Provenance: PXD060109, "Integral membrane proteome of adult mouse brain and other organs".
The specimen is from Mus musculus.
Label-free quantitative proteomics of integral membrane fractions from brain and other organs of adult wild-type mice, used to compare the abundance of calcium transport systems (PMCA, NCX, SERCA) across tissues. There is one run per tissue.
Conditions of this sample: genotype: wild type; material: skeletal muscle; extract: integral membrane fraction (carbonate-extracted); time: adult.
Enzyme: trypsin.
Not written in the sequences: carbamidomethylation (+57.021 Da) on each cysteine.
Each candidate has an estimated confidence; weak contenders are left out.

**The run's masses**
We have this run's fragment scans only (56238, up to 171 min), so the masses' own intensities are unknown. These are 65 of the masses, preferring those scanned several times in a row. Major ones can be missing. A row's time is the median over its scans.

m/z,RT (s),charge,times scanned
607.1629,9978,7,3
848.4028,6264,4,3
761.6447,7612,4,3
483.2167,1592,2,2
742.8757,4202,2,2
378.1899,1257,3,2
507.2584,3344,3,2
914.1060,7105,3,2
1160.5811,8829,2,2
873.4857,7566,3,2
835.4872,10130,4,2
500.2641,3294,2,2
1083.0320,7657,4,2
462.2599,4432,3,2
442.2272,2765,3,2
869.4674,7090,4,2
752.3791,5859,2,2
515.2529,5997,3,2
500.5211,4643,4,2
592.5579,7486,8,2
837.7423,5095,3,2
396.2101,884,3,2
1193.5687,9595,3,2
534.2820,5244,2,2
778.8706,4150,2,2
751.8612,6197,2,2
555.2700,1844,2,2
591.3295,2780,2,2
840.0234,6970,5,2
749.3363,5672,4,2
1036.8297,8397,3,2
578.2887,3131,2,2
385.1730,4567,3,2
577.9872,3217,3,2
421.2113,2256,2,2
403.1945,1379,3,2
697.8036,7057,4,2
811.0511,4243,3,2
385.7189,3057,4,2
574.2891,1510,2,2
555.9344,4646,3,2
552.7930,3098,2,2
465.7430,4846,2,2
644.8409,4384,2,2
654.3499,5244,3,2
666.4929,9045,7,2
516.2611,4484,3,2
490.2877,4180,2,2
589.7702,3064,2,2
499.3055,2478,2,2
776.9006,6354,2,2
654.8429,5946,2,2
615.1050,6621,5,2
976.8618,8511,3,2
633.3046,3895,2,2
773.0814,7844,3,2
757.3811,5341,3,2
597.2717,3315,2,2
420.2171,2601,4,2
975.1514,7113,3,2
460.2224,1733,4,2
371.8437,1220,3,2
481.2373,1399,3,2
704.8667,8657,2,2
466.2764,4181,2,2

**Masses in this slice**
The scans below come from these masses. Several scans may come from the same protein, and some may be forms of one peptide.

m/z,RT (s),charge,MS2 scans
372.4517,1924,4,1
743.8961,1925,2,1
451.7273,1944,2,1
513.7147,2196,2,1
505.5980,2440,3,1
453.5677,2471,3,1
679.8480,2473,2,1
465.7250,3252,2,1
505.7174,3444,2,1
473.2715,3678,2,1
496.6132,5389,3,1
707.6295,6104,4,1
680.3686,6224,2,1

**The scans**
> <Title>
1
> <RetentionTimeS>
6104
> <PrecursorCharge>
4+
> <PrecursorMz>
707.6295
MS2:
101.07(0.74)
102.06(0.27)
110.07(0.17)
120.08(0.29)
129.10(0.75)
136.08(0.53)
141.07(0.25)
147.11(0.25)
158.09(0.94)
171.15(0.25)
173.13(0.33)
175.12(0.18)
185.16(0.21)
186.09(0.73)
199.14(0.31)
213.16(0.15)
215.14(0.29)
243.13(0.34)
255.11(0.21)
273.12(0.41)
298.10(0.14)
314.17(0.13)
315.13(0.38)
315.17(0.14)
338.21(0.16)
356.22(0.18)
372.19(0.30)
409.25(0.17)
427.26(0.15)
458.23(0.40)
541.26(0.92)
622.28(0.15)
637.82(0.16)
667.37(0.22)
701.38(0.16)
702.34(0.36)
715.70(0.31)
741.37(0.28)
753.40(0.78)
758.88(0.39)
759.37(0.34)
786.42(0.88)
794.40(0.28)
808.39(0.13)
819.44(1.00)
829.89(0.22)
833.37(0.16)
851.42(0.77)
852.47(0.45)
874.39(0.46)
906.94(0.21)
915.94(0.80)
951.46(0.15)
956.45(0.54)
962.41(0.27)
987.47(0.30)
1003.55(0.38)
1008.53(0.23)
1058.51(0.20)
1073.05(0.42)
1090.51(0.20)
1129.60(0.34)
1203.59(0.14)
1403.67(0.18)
Annotated peaks: 101.07 [Imm-Q]; 102.06 [Imm-E]; 129.10 [y1-H2O]; 147.11 [y1]; 255.11 [b3-H2O]; 273.12 [b3]; 315.17 [internal SQV]; 372.19 [b4]; 715.70 [y18+++]; 753.40 [y19+++]; 786.42 [y20+++]; 819.44 [y21+++]; 852.47 [y22+++]; 1008.53 [y17++]; 1073.05 [y18++]; 1129.60 [y19++]
Possible peptides:
#1 GSQVVVIEMELRKDEQSSELRPAVK - strong
Source protein: Myelin protein P0 (Mpz, A0A5F8MPM4)

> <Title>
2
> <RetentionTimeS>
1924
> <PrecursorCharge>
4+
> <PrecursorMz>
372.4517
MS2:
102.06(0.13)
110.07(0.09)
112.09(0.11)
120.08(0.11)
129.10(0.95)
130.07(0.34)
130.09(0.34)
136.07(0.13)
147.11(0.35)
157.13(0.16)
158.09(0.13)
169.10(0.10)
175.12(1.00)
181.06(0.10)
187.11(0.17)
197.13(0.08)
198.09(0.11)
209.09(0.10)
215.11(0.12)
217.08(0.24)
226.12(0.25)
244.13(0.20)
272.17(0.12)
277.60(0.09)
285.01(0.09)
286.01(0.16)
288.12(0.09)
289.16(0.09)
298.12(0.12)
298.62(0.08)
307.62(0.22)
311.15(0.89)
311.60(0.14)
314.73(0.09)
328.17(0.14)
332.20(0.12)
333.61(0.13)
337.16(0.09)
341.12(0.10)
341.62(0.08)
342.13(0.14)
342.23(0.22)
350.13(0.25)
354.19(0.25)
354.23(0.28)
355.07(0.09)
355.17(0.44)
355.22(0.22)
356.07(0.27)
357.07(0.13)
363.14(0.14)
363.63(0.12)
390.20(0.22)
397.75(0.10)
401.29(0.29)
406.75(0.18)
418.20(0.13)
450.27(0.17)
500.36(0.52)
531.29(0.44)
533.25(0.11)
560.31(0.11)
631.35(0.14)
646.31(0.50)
Annotated peaks: 102.06 [Imm-E]; 112.09 [Imm-R-NH3]; 129.10 [y1-H2O]; 130.09 [y1-NH3]; 147.11 [y1]; 226.12 [b2-H2O]; 244.13 [b2]; 342.23 [y6++]; 397.75 [y7-H2O++]; 406.75 [y7++]; 450.27 [y8++]
Possible peptides:
#1 KDEQSSELRPAVK - strong
Source protein: Myelin protein P0 (Mpz, A0A5F8MPM4)

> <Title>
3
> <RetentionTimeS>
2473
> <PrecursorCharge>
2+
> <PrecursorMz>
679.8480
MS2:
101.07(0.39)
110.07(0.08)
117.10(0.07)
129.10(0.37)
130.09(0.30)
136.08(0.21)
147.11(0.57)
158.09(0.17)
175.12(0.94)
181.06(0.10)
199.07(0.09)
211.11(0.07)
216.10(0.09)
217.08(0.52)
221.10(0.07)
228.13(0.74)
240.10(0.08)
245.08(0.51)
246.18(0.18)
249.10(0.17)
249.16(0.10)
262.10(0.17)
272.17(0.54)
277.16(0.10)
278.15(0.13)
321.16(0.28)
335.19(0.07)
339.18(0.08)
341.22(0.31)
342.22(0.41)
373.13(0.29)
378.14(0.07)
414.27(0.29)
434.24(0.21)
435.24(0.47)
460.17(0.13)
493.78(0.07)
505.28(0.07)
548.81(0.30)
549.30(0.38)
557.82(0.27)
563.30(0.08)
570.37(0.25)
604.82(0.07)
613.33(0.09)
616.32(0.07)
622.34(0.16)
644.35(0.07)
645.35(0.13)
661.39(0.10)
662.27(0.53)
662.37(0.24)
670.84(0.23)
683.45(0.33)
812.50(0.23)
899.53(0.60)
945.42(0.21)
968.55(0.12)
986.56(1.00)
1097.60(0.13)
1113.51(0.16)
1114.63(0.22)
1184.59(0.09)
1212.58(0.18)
Annotated peaks: 101.07 [Imm-Q]; 129.10 [y1-H2O]; 130.09 [y1-NH3]; 147.11 [y1]; 216.10 [internal QS]; 217.08 [a2]; 245.08 [b2]; 246.18 [y2]; 373.13 [b3]; 414.27 [y4]; 460.17 [b4]; 493.78 [y9++]; 548.81 [y10-H2O++]; 549.30 [y10-NH3++]; 557.82 [y10++]; 570.37 [y5]; 613.33 [y11-H2O++]; 622.34 [y11++]; 670.84 [parent-H2O++]; 683.45 [y6]; 812.50 [y7]; 899.53 [y8]; 945.42 [b8]; 968.55 [y9-H2O]; 986.56 [y9]; 1097.60 [y10-NH3]; 1113.51 [b10]; 1114.63 [y10]; 1184.59 [a11]; 1212.58 [b11]
Possible peptides:
#1 DEQSSELRPAVK - very strong
Source protein: Myelin protein P0 (Mpz, A0A5F8MPM4)

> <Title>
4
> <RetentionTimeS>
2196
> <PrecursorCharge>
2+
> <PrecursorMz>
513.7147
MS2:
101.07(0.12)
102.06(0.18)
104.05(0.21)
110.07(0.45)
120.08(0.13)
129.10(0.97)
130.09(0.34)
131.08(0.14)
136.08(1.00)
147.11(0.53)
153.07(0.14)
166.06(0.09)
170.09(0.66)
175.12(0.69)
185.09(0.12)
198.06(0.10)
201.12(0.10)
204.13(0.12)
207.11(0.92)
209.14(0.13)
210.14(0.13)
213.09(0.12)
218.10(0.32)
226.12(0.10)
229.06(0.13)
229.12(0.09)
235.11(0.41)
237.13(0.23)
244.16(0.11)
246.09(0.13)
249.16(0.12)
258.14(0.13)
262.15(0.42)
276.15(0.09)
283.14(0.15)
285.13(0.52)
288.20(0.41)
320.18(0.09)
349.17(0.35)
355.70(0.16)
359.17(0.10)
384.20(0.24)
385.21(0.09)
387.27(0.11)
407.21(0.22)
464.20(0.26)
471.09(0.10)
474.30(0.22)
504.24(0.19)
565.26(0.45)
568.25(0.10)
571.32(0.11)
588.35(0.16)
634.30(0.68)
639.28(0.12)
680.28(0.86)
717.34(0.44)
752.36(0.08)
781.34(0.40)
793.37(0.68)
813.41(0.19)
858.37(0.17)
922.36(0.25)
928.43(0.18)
Annotated peaks: 104.05 [Imm-M]; 129.10 [y1-H2O]; 130.09 [y1-NH3]; 147.11 [y1]; 218.10 [a2]; 229.06 [b2-NH3]; 246.09 [b2]; 349.17 [y3]; 464.20 [y4]; 634.30 [y6]; 717.34 [y7-CH4SO]; 781.34 [y7]
Possible peptides:
#1 NMM[Oxidation]GLDSDK - very strong
Source protein: Myelin protein P0 (Mpz, A0A5F8MPM4)

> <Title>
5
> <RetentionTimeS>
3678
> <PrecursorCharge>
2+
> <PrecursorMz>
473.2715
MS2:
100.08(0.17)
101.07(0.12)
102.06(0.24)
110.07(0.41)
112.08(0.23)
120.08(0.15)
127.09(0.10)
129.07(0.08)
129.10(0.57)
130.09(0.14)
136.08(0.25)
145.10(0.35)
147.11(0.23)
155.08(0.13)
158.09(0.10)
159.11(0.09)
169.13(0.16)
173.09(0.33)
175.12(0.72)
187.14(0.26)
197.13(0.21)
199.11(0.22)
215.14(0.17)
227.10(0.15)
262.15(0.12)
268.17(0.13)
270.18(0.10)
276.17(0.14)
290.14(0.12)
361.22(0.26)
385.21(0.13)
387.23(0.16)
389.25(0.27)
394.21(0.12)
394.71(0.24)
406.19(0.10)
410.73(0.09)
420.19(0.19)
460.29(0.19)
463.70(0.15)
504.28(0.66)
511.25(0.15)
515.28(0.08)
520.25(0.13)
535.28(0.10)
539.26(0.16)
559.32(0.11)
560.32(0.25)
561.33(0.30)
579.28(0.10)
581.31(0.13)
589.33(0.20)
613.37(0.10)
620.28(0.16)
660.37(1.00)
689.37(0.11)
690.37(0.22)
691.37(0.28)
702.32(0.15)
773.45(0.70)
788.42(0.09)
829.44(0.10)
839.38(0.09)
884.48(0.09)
Annotated peaks: 102.06 [Imm-E]; 129.10 [y1-H2O]; 130.09 [y1-NH3]; 145.10 [a2]; 147.11 [y1]; 155.08 [b2-H2O]; 173.09 [b2]; 268.17 [b3-H2O]; 387.23 [y6++]; 660.37 [y5]; 773.45 [y6]
Possible peptides:
#1 TALEREVK - strong
Source protein: Coiled-coil domain containing 170 (Ccdc170, D3YXL0)

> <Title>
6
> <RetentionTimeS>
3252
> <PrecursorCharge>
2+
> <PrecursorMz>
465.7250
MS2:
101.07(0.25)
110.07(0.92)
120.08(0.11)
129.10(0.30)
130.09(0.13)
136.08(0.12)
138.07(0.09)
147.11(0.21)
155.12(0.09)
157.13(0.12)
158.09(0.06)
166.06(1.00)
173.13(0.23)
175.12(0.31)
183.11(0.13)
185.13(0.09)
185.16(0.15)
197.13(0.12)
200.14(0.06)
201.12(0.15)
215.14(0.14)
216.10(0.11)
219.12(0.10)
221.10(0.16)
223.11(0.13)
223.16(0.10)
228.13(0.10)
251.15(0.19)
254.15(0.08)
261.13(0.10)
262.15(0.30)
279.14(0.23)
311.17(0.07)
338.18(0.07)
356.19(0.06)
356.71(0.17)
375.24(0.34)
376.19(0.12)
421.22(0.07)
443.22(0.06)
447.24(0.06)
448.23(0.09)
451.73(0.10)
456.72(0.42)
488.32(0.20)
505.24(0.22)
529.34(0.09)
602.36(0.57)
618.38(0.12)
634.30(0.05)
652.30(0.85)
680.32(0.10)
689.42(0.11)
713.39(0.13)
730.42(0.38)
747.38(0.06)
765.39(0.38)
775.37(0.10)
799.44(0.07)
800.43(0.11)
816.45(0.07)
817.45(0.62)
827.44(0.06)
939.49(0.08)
Annotated peaks: 110.07 [Imm-H]; 120.08 [Imm-F]; 138.07 [a1]; 158.09 [y1-NH3]; 166.06 [b1]; 175.12 [y1]; 251.15 [a2]; 261.13 [b2-H2O]; 262.15 [y2]; 279.14 [b2]; 376.19 [y3]; 456.72 [parent-H2O++]; 505.24 [y4]; 634.30 [y5-H2O]; 652.30 [y5]; 747.38 [y6-H2O]; 765.39 [y6]
Possible peptides:
#1 [Formyl]-HLFENSR - strong
Source protein: Outer mitochondrial transmembrane helix translocase (Atad1, Q9D5T0)

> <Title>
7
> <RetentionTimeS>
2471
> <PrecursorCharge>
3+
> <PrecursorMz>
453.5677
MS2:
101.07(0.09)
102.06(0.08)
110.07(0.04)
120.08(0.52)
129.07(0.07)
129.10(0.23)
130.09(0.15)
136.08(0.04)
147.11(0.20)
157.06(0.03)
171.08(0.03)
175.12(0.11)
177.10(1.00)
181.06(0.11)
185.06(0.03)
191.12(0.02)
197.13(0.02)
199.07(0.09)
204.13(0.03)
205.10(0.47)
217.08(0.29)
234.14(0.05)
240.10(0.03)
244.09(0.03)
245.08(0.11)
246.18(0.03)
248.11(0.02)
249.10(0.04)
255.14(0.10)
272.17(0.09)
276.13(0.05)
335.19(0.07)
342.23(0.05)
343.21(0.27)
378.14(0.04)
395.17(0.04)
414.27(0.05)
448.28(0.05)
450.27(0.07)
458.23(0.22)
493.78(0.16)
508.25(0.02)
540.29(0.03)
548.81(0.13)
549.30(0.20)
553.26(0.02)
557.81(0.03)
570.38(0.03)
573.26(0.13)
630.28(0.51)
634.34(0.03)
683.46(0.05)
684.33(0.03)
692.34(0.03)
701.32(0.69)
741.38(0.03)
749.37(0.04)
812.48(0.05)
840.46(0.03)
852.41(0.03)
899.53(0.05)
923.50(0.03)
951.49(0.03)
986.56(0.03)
The same neutral mass as scan 3, in a different charge state and at about the same time. The peaks in common include scan 3's y1, y2, y4, y6, y8, y9, y9++ and y10++.
Annotated peaks: 101.07 [Imm-Q]; 102.06 [Imm-E]; 129.10 [y1-H2O]; 130.09 [y1-NH3]; 147.11 [y1]; 217.08 [a2]; 245.08 [b2]; 246.18 [y2]; 342.23 [y6++]; 414.27 [y4]; 450.27 [y8++]; 493.78 [y9++]; 548.81 [y10-H2O++]; 549.30 [y10-NH3++]; 557.81 [y10++]; 683.46 [y6]; 899.53 [y8]; 986.56 [y9]
Possible peptides:
#1 DEQSSELRPAVK - very strong
Source protein: Myelin protein P0 (Mpz, A0A5F8MPM4)

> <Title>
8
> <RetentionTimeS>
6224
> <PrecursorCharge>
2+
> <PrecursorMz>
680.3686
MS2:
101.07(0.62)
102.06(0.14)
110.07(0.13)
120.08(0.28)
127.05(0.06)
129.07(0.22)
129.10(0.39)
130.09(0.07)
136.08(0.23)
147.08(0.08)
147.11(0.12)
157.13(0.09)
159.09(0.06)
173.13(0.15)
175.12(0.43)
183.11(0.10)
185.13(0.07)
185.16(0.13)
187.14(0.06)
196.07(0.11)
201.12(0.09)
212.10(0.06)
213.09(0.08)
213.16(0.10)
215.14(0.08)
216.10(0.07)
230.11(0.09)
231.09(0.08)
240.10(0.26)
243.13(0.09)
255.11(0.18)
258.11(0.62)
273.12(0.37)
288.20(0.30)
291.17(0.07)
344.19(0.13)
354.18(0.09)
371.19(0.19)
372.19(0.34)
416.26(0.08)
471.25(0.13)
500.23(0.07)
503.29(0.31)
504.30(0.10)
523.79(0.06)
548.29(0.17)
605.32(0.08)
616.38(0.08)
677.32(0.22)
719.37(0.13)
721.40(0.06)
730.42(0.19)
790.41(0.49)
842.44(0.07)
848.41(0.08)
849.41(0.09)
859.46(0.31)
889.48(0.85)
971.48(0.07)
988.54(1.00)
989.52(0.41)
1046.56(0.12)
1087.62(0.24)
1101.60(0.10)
Annotated peaks: 101.07 [Imm-Q]; 102.06 [Imm-E]; 127.05 [b2-H2O]; 175.12 [y1]; 255.11 [b3-H2O]; 273.12 [b3]; 288.20 [y2]; 344.19 [a4]; 354.18 [b4-H2O]; 372.19 [b4]; 471.25 [b5]; 548.29 [y4]; 677.32 [y5]; 790.41 [y6]; 889.48 [y7]; 988.54 [y8]; 1087.62 [y9]
Possible peptides:
#1 GSQVVVIEMELR - very strong
Source protein: Myelin protein P0 (Mpz, A0A5F8MPM4)
Probable second peptide in the scan: EKGADFLVTEVENGGSLGSK (3+), giving 147.11 [y1]; 291.17 [y3]; 605.32 [y7]; 719.37 [y8]; 848.41 [y9]

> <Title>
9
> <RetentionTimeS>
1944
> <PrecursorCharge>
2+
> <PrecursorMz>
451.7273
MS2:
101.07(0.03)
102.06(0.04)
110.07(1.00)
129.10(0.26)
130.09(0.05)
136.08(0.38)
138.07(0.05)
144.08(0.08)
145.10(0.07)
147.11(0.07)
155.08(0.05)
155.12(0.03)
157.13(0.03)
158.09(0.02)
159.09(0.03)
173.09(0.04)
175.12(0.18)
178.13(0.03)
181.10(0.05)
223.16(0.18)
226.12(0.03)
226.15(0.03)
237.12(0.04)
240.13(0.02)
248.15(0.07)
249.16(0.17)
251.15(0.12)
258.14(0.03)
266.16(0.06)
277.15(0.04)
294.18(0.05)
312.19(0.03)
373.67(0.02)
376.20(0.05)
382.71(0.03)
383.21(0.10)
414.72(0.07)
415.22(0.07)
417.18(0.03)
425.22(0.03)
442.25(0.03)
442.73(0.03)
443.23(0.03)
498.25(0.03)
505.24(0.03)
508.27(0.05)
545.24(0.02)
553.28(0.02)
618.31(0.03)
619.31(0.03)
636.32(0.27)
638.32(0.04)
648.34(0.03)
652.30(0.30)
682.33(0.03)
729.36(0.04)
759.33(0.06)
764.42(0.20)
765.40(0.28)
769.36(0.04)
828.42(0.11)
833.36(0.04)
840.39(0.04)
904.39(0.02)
Against scan 6, this peptide measures about 28.00 Da lighter. Shared peaks include scan 6's y1, y3, y4 and y5. Shifted by that mass: scan 6's b2 to 251.15.
Annotated peaks: 102.06 [Imm-E]; 110.07 [Imm-H]; 158.09 [y1-NH3]; 175.12 [y1]; 223.16 [a2]; 251.15 [b2]; 376.20 [y3]; 505.24 [y4]; 652.30 [y5]
Possible peptides:
#1 HLFENSR - very strong
Source protein: Outer mitochondrial transmembrane helix translocase (Atad1, Q9D5T0)

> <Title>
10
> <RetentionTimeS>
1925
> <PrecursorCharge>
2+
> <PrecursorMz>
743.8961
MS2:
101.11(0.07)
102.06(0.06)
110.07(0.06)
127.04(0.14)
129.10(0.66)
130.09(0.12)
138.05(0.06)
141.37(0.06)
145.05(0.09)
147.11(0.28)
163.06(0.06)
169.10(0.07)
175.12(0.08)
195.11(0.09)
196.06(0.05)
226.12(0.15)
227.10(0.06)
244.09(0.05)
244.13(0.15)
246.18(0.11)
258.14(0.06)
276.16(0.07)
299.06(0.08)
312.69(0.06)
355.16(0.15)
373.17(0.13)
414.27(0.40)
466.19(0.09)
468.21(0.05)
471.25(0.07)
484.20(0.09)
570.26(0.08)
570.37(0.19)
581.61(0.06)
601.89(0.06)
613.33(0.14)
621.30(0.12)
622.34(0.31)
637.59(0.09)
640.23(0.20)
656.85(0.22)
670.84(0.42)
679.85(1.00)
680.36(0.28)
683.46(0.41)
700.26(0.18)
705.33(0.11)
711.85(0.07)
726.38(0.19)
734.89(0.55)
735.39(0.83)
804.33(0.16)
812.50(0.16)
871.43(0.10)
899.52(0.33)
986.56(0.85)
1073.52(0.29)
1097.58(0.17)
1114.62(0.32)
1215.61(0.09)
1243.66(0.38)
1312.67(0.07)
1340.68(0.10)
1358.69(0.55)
Against scan 3, the neutral mass is about 128.10 Da heavier. Shared peaks include that scan's y4, y5, y6, y7, y8, y9, y10 and y11++. Shifted by that mass: scan 3's b2 to 373.17 (b3 here), b8 to 1073.52 (b9 here), b11 to 1340.68 (b12 here).
Annotated peaks: 101.11 [a1]; 102.06 [Imm-E]; 129.10 [y1-H2O]; 130.09 [y1-NH3]; 147.11 [y1]; 169.10 [internal PA]; 226.12 [b2-H2O]; 227.10 [b2-NH3]; 244.13 [b2]; 246.18 [y2]; 355.16 [b3-H2O]; 373.17 [b3]; 414.27 [y4]; 484.20 [b4-NH3]; 570.26 [b5-H2O]; 570.37 [y5]; 613.33 [y11-H2O++]; 621.30 [b11++]; 622.34 [y11++]; 670.84 [b12++]; 679.85 [y12++]; 683.46 [y6]; 734.89 [parent-H2O++]; 735.39 [parent-NH3++]; 804.33 [b7]; 812.50 [y7]; 899.52 [y8]; 986.56 [y9]; 1073.52 [b9]; 1097.58 [y10-NH3]; 1114.62 [y10]; 1243.66 [y11]; 1340.68 [b12]; 1358.69 [y12]
Possible peptides:
#1 KDEQSSELRPAVK - very strong
Source protein: Myelin protein P0 (Mpz, A0A5F8MPM4)

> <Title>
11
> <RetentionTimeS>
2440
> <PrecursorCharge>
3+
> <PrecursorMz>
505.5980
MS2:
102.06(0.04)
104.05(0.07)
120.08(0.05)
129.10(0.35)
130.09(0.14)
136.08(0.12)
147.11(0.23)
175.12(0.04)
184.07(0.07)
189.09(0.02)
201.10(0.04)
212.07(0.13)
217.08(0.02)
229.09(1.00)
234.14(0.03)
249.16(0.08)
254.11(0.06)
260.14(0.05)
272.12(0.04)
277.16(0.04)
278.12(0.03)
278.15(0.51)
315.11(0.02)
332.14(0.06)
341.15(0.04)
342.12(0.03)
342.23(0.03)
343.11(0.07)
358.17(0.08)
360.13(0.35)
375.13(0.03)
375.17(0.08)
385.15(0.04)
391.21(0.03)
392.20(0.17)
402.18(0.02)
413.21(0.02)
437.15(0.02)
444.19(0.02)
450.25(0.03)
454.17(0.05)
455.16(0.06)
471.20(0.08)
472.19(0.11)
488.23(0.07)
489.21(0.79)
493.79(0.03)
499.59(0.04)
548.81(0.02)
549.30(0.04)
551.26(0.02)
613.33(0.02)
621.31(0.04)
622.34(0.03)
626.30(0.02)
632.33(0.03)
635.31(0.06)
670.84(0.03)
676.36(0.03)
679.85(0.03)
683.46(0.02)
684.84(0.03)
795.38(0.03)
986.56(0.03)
Relative to scan 2, this peptide measures about 27.99 Da heavier. The peaks in common include scan 2's y1 and y6++. Shifted by that mass: scan 2's b2 to 272.12.
Annotated peaks: 102.06 [Imm-E]; 129.10 [a1]; 130.09 [y1-NH3]; 147.11 [y1]; 254.11 [b2-H2O]; 272.12 [b2]; 342.23 [y6++]; 493.79 [y9++]; 499.59 [parent-H2O+++]; 548.81 [y10-H2O++]; 549.30 [y10-NH3++]; 551.26 [b9++]; 613.33 [y11-H2O++]; 622.34 [y11++]; 626.30 [b11-H2O++]; 635.31 [b11++]; 670.84 [y12-H2O++]; 679.85 [y12++]; 683.46 [y6]; 684.84 [b12++]; 986.56 [y9]
Possible peptides:
#1 K[Formyl]DEQSSELRPAVK - weak
#2 [Formyl]-KDEQSSELRPAVK - very weak
Same sequence; the site is what is uncertain.
Source protein: Myelin protein P0 (Mpz, A0A5F8MPM4)

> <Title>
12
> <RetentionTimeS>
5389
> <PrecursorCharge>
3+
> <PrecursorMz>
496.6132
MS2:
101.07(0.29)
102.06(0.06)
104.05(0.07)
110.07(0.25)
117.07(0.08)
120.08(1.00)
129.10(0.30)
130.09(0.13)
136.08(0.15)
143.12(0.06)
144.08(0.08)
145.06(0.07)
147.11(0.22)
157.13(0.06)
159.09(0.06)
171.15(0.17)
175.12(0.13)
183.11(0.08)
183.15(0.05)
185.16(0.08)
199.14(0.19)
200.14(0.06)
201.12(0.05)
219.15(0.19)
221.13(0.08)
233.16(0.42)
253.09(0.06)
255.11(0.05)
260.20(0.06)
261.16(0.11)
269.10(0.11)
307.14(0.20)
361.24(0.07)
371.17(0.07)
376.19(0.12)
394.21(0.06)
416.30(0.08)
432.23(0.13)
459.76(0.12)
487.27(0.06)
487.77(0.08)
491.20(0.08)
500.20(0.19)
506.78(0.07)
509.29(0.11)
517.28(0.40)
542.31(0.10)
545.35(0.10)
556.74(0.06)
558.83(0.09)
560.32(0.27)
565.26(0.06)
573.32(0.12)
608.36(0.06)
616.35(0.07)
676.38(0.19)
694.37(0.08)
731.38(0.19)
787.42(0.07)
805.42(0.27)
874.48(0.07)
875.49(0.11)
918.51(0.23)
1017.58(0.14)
Compared with scan 8, the neutral mass is about 128.10 Da heavier. Shifted by that mass: scan 8's y2 to 416.30 (y3 here), y4 to 676.38 (y5 here), y5 to 805.42 (y6 here), y6 to 918.51 (y7 here), y7 to 1017.58 (y8 here).
Annotated peaks: 101.07 [Imm-Q]; 102.06 [Imm-E]; 104.05 [Imm-M]; 117.07 [a2]; 129.10 [y1-H2O]; 130.09 [y1-NH3]; 145.06 [b2]; 147.11 [y1]; 200.14 [y3-NH3++]; 255.11 [b3-H2O]; 394.21 [y6-H2O++]; 416.30 [y3]; 459.76 [y7++]; 509.29 [y8++]; 545.35 [y4]; 558.83 [y9++]; 608.36 [y10++]; 676.38 [y5]; 787.42 [y6-H2O]; 805.42 [y6]; 918.51 [y7]; 1017.58 [y8]
Possible peptides:
#1 GSQVVVIEMELRK - very strong
Source protein: Myelin protein P0 (Mpz, A0A5F8MPM4)

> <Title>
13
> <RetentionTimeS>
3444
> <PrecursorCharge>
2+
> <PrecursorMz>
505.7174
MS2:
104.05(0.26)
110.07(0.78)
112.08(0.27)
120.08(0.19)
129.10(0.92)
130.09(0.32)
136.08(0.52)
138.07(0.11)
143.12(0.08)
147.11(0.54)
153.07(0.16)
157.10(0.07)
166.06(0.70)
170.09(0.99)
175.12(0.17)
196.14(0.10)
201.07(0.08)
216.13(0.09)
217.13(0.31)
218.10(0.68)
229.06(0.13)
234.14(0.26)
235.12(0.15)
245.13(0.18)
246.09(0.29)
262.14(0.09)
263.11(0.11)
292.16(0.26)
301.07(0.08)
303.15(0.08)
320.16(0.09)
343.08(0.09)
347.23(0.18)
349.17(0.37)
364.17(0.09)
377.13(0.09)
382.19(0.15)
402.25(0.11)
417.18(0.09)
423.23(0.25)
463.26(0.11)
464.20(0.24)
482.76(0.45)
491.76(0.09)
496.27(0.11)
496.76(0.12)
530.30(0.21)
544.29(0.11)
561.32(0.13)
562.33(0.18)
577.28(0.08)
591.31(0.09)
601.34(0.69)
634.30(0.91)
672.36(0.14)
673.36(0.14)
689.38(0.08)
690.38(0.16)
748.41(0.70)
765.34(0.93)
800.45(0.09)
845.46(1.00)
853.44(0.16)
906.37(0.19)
Against scan 4, this peptide measures about 15.99 Da lighter. Recurring here: scan 4's b2, y1, y3, y4 and y6. Moved by the same mass: that scan's y7 to 765.34.
Annotated peaks: 104.05 [Imm-M]; 129.10 [y1-H2O]; 130.09 [y1-NH3]; 147.11 [y1]; 218.10 [a2]; 229.06 [b2-NH3]; 246.09 [b2]; 262.14 [y2]; 349.17 [y3]; 377.13 [b3]; 417.18 [internal MGLD]; 464.20 [y4]; 577.28 [y5]; 634.30 [y6]; 765.34 [y7]
Possible peptides:
#1 NMMGLDSDK - very strong
Source protein: Myelin protein P0 (Mpz, A0A5F8MPM4)

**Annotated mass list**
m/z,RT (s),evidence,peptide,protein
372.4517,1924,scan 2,KDEQSSELRPAVK,Mpz
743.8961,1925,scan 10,KDEQSSELRPAVK,Mpz
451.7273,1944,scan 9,HLFENSR,Atad1
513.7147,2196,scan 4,NMM[Oxidation]GLDSDK,Mpz
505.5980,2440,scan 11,K[Formyl]DEQSSELRPAVK (site uncertain),Mpz
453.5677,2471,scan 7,DEQSSELRPAVK,Mpz
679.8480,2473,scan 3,DEQSSELRPAVK,Mpz
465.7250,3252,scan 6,[Formyl]-HLFENSR,Atad1
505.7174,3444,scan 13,NMMGLDSDK,Mpz
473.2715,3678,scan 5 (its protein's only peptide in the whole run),TALEREVK,Ccdc170 (rests on one peptide)
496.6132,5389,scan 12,GSQVVVIEMELRK,Mpz
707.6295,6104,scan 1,GSQVVVIEMELRKDEQSSELRPAVK,Mpz
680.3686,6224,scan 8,GSQVVVIEMELR,Mpz

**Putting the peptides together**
- Scans 1, 2, 3, 4, 7, 8, 10, 11, 12 and 13: 6 peptides of Myelin protein P0 (Mpz, A0A5F8MPM4). These scans cover residues 267-291 and 304-312 of its 312 residues.